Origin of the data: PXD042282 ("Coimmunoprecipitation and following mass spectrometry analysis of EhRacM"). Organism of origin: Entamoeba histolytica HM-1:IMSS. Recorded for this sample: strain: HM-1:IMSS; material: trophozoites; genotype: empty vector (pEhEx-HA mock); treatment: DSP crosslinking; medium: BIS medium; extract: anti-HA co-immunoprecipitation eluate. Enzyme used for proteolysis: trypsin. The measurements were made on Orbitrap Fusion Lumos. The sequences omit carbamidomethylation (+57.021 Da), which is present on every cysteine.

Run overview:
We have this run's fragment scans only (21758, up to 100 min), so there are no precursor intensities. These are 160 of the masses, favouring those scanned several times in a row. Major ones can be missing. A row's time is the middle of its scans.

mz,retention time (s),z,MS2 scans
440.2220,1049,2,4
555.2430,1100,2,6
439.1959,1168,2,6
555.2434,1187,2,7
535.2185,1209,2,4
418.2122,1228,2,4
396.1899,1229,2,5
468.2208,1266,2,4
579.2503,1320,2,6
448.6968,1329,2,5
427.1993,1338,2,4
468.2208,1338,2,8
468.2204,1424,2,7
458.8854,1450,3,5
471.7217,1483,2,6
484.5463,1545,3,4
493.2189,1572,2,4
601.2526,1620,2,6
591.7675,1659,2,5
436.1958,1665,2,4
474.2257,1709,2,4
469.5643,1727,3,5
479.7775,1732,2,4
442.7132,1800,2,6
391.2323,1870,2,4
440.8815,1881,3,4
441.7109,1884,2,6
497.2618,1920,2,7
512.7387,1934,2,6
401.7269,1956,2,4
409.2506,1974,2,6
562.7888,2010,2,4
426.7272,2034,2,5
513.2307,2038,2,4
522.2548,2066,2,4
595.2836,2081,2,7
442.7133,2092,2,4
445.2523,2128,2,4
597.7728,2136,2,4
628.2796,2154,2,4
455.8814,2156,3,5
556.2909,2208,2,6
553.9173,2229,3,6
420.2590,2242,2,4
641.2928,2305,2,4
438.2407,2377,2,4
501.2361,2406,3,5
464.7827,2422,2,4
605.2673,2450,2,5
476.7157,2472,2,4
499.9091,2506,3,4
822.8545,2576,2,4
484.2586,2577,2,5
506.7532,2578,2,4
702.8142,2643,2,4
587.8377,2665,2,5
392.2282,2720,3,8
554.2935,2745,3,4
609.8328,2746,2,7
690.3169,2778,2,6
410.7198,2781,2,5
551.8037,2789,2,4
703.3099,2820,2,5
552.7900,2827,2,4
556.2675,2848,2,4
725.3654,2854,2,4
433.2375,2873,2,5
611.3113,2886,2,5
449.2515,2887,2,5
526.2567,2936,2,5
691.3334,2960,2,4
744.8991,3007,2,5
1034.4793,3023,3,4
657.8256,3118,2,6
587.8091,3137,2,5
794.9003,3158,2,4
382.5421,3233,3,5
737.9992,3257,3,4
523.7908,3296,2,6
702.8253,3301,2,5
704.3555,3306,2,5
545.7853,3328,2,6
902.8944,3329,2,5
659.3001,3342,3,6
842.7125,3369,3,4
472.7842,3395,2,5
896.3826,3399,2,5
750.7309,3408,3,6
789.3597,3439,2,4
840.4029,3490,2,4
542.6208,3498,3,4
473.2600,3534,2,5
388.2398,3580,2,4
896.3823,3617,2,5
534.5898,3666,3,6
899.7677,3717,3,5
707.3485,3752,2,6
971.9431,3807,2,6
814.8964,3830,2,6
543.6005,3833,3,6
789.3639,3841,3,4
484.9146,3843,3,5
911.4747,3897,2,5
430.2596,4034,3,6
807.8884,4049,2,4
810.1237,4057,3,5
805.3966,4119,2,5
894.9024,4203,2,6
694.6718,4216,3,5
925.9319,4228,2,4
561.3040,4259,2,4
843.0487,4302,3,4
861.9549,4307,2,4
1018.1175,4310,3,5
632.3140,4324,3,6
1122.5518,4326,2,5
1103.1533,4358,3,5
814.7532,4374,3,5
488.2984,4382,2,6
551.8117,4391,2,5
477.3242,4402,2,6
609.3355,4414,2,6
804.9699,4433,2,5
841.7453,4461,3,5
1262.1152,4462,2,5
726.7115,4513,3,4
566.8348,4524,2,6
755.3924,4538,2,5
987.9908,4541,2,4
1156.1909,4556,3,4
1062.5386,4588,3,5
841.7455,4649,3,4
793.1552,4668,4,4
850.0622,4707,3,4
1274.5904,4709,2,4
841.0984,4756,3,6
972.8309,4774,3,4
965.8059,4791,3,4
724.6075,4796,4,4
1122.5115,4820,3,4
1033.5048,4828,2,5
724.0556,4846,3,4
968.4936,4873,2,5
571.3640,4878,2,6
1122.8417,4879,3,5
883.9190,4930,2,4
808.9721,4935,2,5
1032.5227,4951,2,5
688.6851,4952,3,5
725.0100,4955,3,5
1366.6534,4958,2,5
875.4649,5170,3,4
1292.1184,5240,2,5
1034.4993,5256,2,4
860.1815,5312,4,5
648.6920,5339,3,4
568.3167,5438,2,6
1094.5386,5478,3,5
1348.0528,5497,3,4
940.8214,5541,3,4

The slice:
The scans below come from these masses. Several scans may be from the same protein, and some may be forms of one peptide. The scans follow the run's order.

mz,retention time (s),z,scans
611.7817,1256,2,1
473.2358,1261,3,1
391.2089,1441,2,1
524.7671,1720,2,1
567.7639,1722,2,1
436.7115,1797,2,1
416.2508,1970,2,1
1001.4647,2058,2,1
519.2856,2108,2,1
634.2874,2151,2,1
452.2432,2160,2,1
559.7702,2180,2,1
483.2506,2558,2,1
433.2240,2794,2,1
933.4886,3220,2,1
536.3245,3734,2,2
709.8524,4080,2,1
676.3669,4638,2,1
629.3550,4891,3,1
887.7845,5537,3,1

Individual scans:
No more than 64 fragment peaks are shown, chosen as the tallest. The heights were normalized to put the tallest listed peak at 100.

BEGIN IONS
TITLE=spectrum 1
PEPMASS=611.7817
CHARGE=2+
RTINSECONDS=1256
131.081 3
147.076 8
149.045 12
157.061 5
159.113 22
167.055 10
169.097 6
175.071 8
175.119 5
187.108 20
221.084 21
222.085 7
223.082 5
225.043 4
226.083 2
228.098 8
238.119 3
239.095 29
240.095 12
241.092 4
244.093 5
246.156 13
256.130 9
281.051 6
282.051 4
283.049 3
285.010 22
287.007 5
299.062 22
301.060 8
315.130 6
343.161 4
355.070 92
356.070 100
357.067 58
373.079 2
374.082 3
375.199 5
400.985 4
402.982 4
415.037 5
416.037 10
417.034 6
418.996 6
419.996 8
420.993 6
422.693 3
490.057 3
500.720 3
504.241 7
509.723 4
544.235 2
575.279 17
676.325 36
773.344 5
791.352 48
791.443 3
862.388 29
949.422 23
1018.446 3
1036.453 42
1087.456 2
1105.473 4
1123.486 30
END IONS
Explained peaks:
159.11 a2
169.10 b2-H2O
175.12 y1
187.11 b2
246.16 y2
256.13 b3-H2O
343.16 b4-H2O
375.20 y3
422.69 y8-H2O^2
504.24 y4
509.72 y10-H2O^2
575.28 y5
676.33 y6
773.34 y7-H2O
791.35 y7
862.39 y8
949.42 y9
1018.45 y10-H2O
1036.45 y10
1105.47 y11-H2O
1123.49 y11
Call: VSSSADTAEEAR (confidence 99%)

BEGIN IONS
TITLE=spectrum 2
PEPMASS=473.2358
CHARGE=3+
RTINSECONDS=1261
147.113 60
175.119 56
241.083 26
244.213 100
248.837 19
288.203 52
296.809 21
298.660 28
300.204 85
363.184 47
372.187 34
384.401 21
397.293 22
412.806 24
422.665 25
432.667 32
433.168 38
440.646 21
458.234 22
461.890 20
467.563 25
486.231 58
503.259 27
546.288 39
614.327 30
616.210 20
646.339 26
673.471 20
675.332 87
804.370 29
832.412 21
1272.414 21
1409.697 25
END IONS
Explained peaks:
175.12 y1
288.20 y2
298.66 b5-H2O^2
363.18 b6-H2O^2
372.19 b6^2
458.23 a4
467.56 precursor-NH3^3
486.23 b4
546.29 y4
614.33 b5
675.33 y5
804.37 y6
Call: AREEKEEEELR (confidence 99%)

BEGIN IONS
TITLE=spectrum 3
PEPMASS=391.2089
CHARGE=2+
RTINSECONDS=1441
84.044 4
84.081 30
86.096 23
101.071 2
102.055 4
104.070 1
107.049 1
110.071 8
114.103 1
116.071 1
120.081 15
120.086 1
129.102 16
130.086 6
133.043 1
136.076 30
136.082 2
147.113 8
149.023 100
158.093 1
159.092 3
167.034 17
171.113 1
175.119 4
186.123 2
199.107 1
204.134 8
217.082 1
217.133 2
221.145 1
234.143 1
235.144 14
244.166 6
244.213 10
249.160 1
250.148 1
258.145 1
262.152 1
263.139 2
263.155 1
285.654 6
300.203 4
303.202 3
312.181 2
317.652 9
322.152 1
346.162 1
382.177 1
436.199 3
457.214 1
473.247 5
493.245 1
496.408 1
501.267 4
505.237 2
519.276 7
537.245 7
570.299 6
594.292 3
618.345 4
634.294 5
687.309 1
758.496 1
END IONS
Explained peaks:
84.04 imm. E-H2O
84.08 imm. K-NH3
102.06 imm. E
129.10 y1-H2O
130.09 y1-NH3
136.08 imm. Y
147.11 y1
186.12 y2-H2O
204.13 y2
235.14 a2
263.14 b2
303.20 y3
501.27 y5-H2O
519.28 y5
618.35 y6
Call: YVESVGK (confidence 98%)

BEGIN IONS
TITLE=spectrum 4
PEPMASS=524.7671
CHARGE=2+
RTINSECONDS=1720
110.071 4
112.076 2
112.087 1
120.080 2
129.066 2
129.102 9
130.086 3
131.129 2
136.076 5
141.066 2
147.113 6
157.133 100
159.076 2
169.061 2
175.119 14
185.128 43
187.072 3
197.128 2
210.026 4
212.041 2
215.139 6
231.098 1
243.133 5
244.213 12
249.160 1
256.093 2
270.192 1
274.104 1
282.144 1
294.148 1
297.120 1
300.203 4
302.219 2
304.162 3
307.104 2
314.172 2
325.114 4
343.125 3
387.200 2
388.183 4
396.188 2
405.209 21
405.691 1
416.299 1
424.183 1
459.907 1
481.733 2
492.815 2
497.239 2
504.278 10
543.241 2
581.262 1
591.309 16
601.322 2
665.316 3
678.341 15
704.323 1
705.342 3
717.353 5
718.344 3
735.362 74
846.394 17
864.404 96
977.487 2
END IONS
Explained peaks:
112.09 imm. R-NH3
157.13 a2
159.08 internal EG-CO
169.06 internal EG-H2O
175.12 y1
185.13 b2
187.07 internal EG
215.14 internal LE-CO
231.10 internal TE
243.13 internal LE
256.09 internal EGS-H2O
274.10 internal EGS
304.16 y2
314.17 b3
387.20 y3-H2O
388.18 y3-NH3
405.21 y3
504.28 y4
591.31 y5
678.34 y6
717.35 y7-H2O
735.36 y7
846.39 y8-H2O
864.40 y8
977.49 y9
Call: ALEGSSVTER (confidence 99%)

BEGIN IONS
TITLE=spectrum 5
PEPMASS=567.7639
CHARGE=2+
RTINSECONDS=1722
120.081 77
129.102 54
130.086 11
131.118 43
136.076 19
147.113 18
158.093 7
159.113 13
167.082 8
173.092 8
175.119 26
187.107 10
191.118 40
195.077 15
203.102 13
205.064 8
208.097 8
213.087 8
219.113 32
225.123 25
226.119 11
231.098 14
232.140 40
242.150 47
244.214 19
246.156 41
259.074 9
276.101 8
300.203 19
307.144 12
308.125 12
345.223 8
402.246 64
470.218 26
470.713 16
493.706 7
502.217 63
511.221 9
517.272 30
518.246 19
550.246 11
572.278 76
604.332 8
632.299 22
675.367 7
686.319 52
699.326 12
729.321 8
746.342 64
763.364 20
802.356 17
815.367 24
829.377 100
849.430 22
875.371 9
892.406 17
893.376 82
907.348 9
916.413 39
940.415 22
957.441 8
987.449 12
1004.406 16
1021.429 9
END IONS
Explained peaks:
120.08 imm. F
158.09 y1-NH3
175.12 y1
191.12 a2
219.11 b2
246.16 y2
572.28 y5
686.32 y6
815.37 y7
916.41 y8
987.45 y9
Call: FATENPNDAR (confidence 99%)

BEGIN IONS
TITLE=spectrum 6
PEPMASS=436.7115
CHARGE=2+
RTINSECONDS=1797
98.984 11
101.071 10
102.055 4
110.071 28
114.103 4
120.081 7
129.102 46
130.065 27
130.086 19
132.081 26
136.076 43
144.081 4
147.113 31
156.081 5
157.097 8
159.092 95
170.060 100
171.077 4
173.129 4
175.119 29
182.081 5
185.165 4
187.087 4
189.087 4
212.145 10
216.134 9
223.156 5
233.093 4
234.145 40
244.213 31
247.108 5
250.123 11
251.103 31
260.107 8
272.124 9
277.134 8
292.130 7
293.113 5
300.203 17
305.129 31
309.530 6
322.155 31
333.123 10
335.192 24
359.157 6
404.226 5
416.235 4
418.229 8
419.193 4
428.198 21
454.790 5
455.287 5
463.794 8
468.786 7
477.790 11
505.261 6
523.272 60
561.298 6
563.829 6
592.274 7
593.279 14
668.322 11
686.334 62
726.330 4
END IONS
Explained peaks:
129.10 y1-H2O
130.09 y1-NH3
136.08 imm. Y
147.11 y1
159.09 imm. W
171.08 internal ST-H2O
189.09 internal ST
216.13 y2-H2O
233.09 internal YS-H2O
234.15 y2
251.10 internal YS
322.16 a2
335.19 y3
418.23 y4-H2O
428.20 precursor-NH3^2
505.26 y5-H2O
523.27 y5
668.32 y6-H2O
686.33 y6
Call: WYSTTSK (confidence 99%)

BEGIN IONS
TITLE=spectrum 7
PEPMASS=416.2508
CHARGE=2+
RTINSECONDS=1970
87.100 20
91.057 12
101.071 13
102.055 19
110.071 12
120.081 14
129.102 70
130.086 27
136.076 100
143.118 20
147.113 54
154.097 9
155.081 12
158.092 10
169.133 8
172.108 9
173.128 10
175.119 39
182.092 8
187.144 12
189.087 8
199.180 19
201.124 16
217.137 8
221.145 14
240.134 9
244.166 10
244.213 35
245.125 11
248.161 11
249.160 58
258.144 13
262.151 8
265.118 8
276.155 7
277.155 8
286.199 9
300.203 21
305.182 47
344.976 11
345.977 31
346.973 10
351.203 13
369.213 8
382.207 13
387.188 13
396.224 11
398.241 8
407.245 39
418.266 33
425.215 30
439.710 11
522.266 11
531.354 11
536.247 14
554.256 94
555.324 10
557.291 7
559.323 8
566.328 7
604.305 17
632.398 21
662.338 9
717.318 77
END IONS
Explained peaks:
101.07 a1
129.10 y1-H2O
130.09 y1-NH3
147.11 y1
172.11 a2
182.09 b2-H2O
201.12 y4-NH3^2
248.16 y2
305.18 y3
396.22 b4-H2O
407.25 precursor-H2O^2
418.27 y4
531.35 y5
566.33 b6-H2O
632.40 y6
Call: QATLIGTK (confidence 99%)

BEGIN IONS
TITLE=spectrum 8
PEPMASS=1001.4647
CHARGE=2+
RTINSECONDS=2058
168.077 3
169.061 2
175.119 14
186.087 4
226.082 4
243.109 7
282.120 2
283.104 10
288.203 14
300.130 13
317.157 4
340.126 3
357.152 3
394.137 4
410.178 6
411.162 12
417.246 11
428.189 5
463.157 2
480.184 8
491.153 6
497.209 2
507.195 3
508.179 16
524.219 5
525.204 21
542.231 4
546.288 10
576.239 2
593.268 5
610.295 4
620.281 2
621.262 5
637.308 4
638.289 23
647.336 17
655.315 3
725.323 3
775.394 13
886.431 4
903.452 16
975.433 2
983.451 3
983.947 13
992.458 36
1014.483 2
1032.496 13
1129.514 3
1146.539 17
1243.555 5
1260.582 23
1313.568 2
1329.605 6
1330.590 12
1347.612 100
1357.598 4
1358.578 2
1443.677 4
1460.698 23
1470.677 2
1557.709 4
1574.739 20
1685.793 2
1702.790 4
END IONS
Explained peaks:
168.08 b2-H2O
169.06 b2-NH3
175.12 y1
186.09 b2
243.11 internal NQ
282.12 b3-H2O
283.10 b3-NH3
288.20 y2
300.13 b3
357.15 internal NQN
410.18 b4-H2O
411.16 b4-NH3
417.25 y3
428.19 b4
524.22 b5-H2O
525.20 b5-NH3
542.23 b5
546.29 y4
637.31 b6-H2O
638.29 b6-NH3
647.34 y5
655.32 b6
725.32 b7-NH3
775.39 y6
886.43 y7-NH3
903.45 y7
992.46 precursor-H2O^2
1014.48 y8-H2O
1032.50 y8
1129.51 y9-NH3
1146.54 y9
1243.56 y10-NH3
1260.58 y10
1329.61 y11-H2O
1330.59 y11-NH3
1347.61 y11
1443.68 y12-NH3
1460.70 y12
1557.71 y13-NH3
1574.74 y13
1702.79 y14
Call: QGNQNISNNEQQTEEIR (confidence 99%)

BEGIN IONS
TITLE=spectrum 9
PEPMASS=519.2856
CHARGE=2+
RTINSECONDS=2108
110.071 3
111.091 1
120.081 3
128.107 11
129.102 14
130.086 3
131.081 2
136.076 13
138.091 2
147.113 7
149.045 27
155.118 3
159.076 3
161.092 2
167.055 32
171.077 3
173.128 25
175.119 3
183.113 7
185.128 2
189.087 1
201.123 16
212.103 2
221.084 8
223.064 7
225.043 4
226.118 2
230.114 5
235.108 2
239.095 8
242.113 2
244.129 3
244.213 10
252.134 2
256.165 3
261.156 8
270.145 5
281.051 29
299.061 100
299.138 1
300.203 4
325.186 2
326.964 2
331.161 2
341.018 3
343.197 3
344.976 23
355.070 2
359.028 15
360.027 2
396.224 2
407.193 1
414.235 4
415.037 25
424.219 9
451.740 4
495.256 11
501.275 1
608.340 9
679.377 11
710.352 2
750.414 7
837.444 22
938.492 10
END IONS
Explained peaks:
129.10 y1-H2O
130.09 y1-NH3
136.08 imm. Y
147.11 y1
173.13 a2
183.11 b2-H2O
201.12 b2
212.10 internal SAA-H2O
230.11 internal SAA
244.13 y2-NH3
256.17 internal AAL
261.16 y2
270.15 b3-H2O
331.16 internal TSAA
343.20 internal SAAL
407.19 y3-NH3
424.22 y3
495.26 y4
608.34 y5
679.38 y6
750.41 y7
837.44 y8
938.49 y9
Call: VTSAALAYNK (confidence 99%)

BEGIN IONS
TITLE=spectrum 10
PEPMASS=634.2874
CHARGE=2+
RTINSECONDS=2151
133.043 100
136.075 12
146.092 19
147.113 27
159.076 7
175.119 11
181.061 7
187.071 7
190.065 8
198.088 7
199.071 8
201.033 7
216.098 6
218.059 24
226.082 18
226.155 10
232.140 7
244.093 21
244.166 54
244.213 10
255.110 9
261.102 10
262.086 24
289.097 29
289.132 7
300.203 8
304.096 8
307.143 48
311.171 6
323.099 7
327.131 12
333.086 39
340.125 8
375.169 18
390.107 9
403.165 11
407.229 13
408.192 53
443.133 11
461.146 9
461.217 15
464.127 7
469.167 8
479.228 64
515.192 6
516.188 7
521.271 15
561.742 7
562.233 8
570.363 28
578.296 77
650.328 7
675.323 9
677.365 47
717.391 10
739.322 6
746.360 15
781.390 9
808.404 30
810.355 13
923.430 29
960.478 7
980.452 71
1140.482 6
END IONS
Explained peaks:
136.08 imm. Y
147.11 y1
216.10 a2
226.08 b2-H2O
226.16 y2-H2O
244.09 b2
244.17 y2
340.13 b3-H2O
407.23 y3
469.17 b4-H2O
521.27 y4
717.39 y6-CH4SO
781.39 y6
960.48 y8-CH4SO
Call: ENNEM[+15.9949]INYPK (confidence 99%)

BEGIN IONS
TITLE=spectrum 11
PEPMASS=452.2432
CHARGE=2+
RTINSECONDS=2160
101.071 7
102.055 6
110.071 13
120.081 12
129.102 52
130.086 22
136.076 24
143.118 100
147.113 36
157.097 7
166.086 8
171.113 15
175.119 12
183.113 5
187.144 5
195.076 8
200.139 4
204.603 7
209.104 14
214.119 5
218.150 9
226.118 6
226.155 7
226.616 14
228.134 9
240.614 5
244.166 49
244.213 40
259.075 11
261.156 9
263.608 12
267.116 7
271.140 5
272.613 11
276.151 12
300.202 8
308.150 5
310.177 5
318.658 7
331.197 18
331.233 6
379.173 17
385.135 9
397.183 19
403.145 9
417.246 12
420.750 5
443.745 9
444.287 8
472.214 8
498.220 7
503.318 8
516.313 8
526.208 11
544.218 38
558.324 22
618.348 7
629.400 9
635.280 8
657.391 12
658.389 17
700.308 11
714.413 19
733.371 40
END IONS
Explained peaks:
129.10 y1-H2O
130.09 y1-NH3
143.12 a2
147.11 y1
171.11 b2
200.14 y2-H2O
218.15 y2
331.23 y3
403.15 internal DDAT
503.32 y5
618.35 y6
733.37 y7
Call: GIDDATLAK (confidence 99%)
Apparently also in the isolation window: AHSTM[+15.9949]VGVNLSPK [z=3] - b2 209.10, y2 244.17, y3 331.20, b4 397.18, b5 544.22, y5 558.32, y6 657.39, b7 700.31, y7 714.41

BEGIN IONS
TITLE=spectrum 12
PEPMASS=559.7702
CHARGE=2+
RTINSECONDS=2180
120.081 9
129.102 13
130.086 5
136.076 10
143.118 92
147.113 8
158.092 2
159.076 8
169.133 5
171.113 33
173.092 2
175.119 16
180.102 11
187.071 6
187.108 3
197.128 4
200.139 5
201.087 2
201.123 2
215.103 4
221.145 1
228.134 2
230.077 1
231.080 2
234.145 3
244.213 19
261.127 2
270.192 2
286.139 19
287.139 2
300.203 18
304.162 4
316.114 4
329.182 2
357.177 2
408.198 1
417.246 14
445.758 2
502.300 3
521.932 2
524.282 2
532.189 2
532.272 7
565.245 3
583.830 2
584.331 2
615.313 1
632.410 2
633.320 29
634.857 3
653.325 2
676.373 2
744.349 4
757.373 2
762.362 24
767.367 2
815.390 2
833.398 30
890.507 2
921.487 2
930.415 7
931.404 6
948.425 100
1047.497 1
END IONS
Explained peaks:
143.12 a2
158.09 y1-NH3
159.08 internal DA-CO
171.11 b2
173.09 internal AE-CO
175.12 y1
187.07 internal DA
187.11 internal VD-CO
201.09 internal AE
215.10 internal VD
286.14 b3
304.16 y2
316.11 internal DAE
329.18 a4
357.18 b4
408.20 y7-H2O^2
417.25 y3
532.27 y4
615.31 y5-H2O
633.32 y5
744.35 y6-H2O
762.36 y6
833.40 y7
930.42 y8-H2O
931.40 y8-NH3
948.43 y8
1047.50 y9
Call: AVDAETDLER (confidence 99%)

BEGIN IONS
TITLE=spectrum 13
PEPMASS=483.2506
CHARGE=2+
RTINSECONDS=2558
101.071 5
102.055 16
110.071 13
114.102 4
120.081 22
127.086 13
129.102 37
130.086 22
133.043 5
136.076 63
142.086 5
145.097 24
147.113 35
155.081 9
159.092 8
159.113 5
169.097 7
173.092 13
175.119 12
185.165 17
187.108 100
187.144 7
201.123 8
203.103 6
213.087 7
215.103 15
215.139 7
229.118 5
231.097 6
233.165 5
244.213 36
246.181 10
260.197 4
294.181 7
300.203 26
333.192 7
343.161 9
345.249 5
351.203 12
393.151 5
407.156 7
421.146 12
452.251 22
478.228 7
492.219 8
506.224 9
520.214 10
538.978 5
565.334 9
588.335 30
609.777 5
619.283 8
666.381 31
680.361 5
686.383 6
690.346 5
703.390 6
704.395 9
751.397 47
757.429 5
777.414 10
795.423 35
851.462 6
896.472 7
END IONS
Explained peaks:
129.10 y1-H2O
130.09 y1-NH3
136.08 imm. Y
147.11 y1
187.11 a2
215.10 b2
246.18 y2
343.16 internal GADV
345.25 y3
407.16 internal YGAD
478.23 a5
506.22 b5
588.34 y6
751.40 y7
Call: DVYGADVVK (confidence 99%)

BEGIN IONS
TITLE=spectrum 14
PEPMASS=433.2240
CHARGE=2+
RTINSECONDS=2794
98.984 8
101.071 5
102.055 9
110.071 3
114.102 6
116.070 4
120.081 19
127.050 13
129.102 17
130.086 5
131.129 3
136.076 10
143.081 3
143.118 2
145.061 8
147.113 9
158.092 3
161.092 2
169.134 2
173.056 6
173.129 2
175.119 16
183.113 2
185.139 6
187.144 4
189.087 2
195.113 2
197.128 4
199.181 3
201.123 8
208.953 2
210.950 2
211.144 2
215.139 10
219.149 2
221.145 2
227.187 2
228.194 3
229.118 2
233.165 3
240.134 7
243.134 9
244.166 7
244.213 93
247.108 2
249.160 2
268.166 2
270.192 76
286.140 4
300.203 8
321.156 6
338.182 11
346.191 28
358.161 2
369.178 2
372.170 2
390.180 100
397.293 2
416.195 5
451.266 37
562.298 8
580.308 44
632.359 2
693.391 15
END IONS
Explained peaks:
102.06 imm. E
136.08 imm. Y
145.06 a2
158.09 y1-NH3
173.06 b2
175.12 y1
286.14 b3
321.16 y2-NH3
338.18 y2
358.16 internal DLE
451.27 y3
562.30 y4-H2O
580.31 y4
693.39 y5
Call: GDLELYR (confidence 99%)

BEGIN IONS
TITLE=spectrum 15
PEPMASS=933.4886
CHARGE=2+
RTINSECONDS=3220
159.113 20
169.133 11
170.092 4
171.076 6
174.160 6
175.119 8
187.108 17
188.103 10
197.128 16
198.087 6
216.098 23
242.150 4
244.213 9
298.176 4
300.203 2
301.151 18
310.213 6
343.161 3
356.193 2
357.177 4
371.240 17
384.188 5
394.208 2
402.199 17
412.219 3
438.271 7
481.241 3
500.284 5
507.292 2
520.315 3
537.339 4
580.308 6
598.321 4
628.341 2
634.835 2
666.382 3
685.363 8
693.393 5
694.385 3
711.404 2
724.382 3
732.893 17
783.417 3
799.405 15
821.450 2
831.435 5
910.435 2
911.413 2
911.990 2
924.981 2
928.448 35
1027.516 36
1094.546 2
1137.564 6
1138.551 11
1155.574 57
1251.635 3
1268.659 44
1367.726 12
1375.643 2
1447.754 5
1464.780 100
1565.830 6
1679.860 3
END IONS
Explained peaks:
159.11 a2
169.13 internal PV-CO
175.12 y1
187.11 b2
188.10 internal NT-CO
197.13 internal PV
198.09 internal NT-H2O
216.10 internal NT
242.15 internal IQ
298.18 internal TPV
301.15 b3
310.21 internal PVI
343.16 internal VEN
357.18 internal QVE
371.24 y3
384.19 b4-H2O
402.20 b4
412.22 internal VNTP
438.27 internal PVIQ
481.24 b5-H2O
500.28 y4
537.34 internal PVIQV
580.31 b6-H2O
598.32 b6
628.34 y5
634.84 y11^2
666.38 internal PVIQVE
685.36 y6
693.39 b7-H2O
711.40 b7
724.38 y13-NH3^2
732.89 y13^2
783.42 y14^2
799.41 y7
821.45 b8-H2O
831.44 y15-H2O^2
910.44 y8-H2O
911.41 y8-NH3
924.98 precursor-NH3^2
928.45 y8
1027.52 y9
1137.56 y10-H2O
1138.55 y10-NH3
1155.57 y10
1251.64 y11-NH3
1268.66 y11
1367.73 y12
1447.75 y13-NH3
1464.78 y13
1565.83 y14
1679.86 y15
Call: SVNTPVIQVENGQEPVR (confidence 99%)

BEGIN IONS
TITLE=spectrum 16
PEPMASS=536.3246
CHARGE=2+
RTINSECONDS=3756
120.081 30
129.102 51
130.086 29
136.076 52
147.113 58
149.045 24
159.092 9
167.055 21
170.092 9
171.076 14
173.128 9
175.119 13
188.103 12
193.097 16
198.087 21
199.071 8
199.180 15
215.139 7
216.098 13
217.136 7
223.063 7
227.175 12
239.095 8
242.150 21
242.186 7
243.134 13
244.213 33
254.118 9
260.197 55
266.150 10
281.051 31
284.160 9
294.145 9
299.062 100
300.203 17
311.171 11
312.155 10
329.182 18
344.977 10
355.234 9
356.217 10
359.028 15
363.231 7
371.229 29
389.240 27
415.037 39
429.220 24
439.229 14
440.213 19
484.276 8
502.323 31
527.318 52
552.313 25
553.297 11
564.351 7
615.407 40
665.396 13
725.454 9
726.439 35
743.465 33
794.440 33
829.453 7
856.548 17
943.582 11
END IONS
Explained peaks:
129.10 y1-H2O
130.09 y1-NH3
147.11 y1
188.10 a2
198.09 b2-H2O
199.07 b2-NH3
199.18 internal LI-CO
215.14 internal IE-CO
216.10 b2
227.18 internal LI
242.15 internal IQ
242.19 y2-H2O
243.13 internal IE
260.20 y2
311.17 b3-H2O
312.16 b3-NH3
329.18 b3
355.23 internal IQL
356.22 internal LIE
363.23 y6-H2O^2
371.23 y3-H2O
389.24 y3
439.23 b4-H2O
440.21 b4-NH3
484.28 internal QLIE
502.32 y4
527.32 precursor-H2O^2
552.31 b5-H2O
553.30 b5-NH3
615.41 y5
665.40 b6-H2O
725.45 y6-H2O
726.44 y6-NH3
743.47 y6
794.44 b7-H2O
856.55 y7
943.58 y8
Call: QSIQLIELK (confidence 99%)

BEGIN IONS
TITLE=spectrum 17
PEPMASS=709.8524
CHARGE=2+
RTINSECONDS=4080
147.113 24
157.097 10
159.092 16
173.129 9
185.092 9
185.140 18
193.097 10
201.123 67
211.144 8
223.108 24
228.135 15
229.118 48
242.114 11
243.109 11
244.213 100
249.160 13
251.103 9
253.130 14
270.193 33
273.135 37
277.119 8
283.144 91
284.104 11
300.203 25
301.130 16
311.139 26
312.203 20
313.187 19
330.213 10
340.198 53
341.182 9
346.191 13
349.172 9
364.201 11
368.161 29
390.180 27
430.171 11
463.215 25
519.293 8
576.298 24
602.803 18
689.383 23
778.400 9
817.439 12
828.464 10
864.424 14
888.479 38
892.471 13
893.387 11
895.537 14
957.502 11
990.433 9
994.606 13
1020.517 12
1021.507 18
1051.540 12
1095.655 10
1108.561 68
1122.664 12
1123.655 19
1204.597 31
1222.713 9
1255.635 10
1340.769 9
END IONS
Explained peaks:
147.11 y1
283.14 a2
311.14 b2
313.19 internal AQL
349.17 y3
368.16 b3
463.22 y4
576.30 y5
689.38 y6
817.44 y7
888.48 y8
1051.54 y9
1108.56 y10
1255.64 y11
Call: YFGYAQLLNSDK (confidence 99%)

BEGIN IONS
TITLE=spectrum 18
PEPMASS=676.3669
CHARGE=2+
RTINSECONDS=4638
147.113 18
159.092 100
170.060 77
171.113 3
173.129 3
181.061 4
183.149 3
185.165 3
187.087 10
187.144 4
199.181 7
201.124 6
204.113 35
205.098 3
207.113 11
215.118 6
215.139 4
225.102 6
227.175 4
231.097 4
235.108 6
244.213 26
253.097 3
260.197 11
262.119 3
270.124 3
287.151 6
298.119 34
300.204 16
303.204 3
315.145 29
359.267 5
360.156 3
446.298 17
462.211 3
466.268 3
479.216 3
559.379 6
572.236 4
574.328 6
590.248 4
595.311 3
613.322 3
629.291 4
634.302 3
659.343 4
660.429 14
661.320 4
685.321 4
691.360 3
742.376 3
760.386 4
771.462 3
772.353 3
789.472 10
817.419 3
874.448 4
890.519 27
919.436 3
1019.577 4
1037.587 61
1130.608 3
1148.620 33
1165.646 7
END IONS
Explained peaks:
147.11 y1
159.09 imm. W
173.13 internal LS-CO
187.14 internal TL-CO
201.12 internal LS
215.14 internal TL
231.10 internal TE
260.20 y2
287.15 a2
298.12 b2-NH3
315.15 b2
359.27 y3
446.30 y4
462.21 b3
479.22 internal FTET
559.38 y5
660.43 y6
771.46 y7-H2O
789.47 y7
890.52 y8
1019.58 y9-H2O
1037.59 y9
1148.62 y10-NH3
1165.65 y10
Call: WQFTETLSVLK (confidence 99%)

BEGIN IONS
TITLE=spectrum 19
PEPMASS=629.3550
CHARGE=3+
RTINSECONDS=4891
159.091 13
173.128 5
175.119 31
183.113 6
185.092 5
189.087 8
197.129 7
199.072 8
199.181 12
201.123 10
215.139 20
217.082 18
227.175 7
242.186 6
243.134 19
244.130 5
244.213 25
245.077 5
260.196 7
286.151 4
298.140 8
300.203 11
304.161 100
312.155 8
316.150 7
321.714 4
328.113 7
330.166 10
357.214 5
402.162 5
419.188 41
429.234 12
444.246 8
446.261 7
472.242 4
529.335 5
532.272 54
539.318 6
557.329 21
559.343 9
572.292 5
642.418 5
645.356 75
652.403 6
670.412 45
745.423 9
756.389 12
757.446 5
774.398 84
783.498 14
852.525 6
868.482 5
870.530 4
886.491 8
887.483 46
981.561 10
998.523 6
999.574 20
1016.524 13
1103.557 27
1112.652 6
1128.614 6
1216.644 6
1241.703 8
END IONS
Explained peaks:
173.13 internal SL-CO
175.12 y1
183.11 internal SL-H2O
189.09 internal SE-CO
199.07 internal SE-H2O
199.18 internal LI-CO
201.12 internal SL
215.14 internal EL-CO
217.08 internal SE
227.18 internal LI
242.19 b2
243.13 internal EL
244.13 internal KD
245.08 internal DE
286.15 y2-H2O
298.14 internal DSL-H2O
304.16 y2
312.16 internal LSE-H2O
316.15 internal DSL
330.17 internal LSE
357.21 b3
402.16 y3-NH3
419.19 y3
429.23 internal DSLI
444.25 b4
529.34 a5
532.27 y4
539.32 b5-H2O
557.33 b5
642.42 a6
645.36 y5
652.40 b6-H2O
670.41 b6
756.39 y6-H2O
774.40 y6
783.50 b7
852.53 b8-H2O
870.53 b8
887.48 y7
981.56 b9-H2O
998.52 y8-H2O
999.57 b9
1016.52 y8
1103.56 y9
1112.65 b10
1216.64 y10
1241.70 b11
Call: IKDSLILSELELIDER (confidence 99%)

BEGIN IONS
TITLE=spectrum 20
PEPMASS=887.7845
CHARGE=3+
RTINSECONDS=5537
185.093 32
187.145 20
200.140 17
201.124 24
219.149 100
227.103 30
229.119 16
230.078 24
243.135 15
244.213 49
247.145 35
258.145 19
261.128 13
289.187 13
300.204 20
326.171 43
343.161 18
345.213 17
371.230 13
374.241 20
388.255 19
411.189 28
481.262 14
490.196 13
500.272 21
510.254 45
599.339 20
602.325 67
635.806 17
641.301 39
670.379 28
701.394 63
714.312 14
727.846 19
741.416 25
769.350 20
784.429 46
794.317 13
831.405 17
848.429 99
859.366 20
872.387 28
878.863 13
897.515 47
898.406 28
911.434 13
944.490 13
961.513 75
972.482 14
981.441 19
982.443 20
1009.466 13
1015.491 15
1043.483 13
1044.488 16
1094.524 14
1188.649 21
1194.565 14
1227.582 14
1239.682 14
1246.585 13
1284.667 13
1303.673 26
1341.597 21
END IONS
Explained peaks:
219.15 a2
247.15 b2
326.17 internal PEV
343.16 internal IDN
374.24 y3
411.19 internal PSPE
481.26 y8^2
490.20 internal MQET
510.25 internal PSPEV
602.33 y5
641.30 internal PSPEVM
701.39 y6
714.31 internal PEVMQE
784.43 y7-CH4SO
831.41 y7-NH3
848.43 y7
897.52 y8-CH4SO
944.49 y8-NH3
961.51 y8
1015.49 b9
1188.65 y10
1227.58 b11-H2O
1303.67 y11
Call: VFPSPEVMQETIDNLLM[+15.9949]VNNNLK (confidence 90%)

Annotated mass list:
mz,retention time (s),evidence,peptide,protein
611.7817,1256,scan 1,VSSSADTAEEAR,"Villin, putative (C4LYC0)"
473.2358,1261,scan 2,AREEKEEEELR,C2 NT-type domain-containing protein (C4LUW5)
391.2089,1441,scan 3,YVESVGK,C2 NT-type domain-containing protein (C4LUW5)
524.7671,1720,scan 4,ALEGSSVTER,"Villin, putative (C4LYC0)"
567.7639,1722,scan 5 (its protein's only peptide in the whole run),FATENPNDAR,FHA domain-containing protein (C4M9W7) (rests on one peptide)
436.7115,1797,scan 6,WYSTTSK,"Villin, putative (C4LYC0)"
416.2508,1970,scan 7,QATLIGTK,"Villin, putative (C4LYC0)"
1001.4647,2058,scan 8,QGNQNISNNEQQTEEIR,"Villin, putative (C4LYC0)"
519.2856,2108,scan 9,VTSAALAYNK,"Villin, putative (C4LYC0)"
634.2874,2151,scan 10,ENNEM[+15.9949]INYPK,"Villin, putative (C4LYC0)"
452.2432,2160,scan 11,GIDDATLAK,"Villin, putative (C4LYC0)"
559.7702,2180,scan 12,AVDAETDLER,"Villin, putative (C4LYC0)"
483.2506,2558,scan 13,DVYGADVVK,"Villin, putative (C4LYC0)"
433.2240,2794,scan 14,GDLELYR,"Villin, putative (C4LYC0)"
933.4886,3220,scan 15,SVNTPVIQVENGQEPVR,"Villin, putative (C4LYC0)"
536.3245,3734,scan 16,QSIQLIELK,"Villin, putative (C4LYC0)"
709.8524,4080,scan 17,YFGYAQLLNSDK,"Villin, putative (C4LYC0)"
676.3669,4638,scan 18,WQFTETLSVLK,"Villin, putative (C4LYC0)"
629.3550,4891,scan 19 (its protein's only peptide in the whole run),IKDSLILSELELIDER,Malate dehydrogenase (A0A8U0WPL4) (rests on one peptide)
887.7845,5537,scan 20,VFPSPEVMQETIDNLLM[+15.9949]VNNNLK,"Villin, putative (C4LYC0)"

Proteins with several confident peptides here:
- Scans 1, 4, 6, 7, 8, 9, 10, 11, 12, 13, 14, 15, 16, 17, 18 and 20: 16 peptides of Villin, putative (EHI_007480, C4LYC0). These scans cover residues 16-24, 37-46, 78-89, 157-166, 176-183, 194-210, 214-222, 269-275, 331-341, 344-366, 399-407, 447-453, 465-474, 537-546, 553-569 and 598-609 of its 657 residues.
- Scans 2 and 3: 2 peptides of C2 NT-type domain-containing protein (EHI_179020, C4LUW5). These scans cover residues 175-185 and 287-293 of its 481 residues.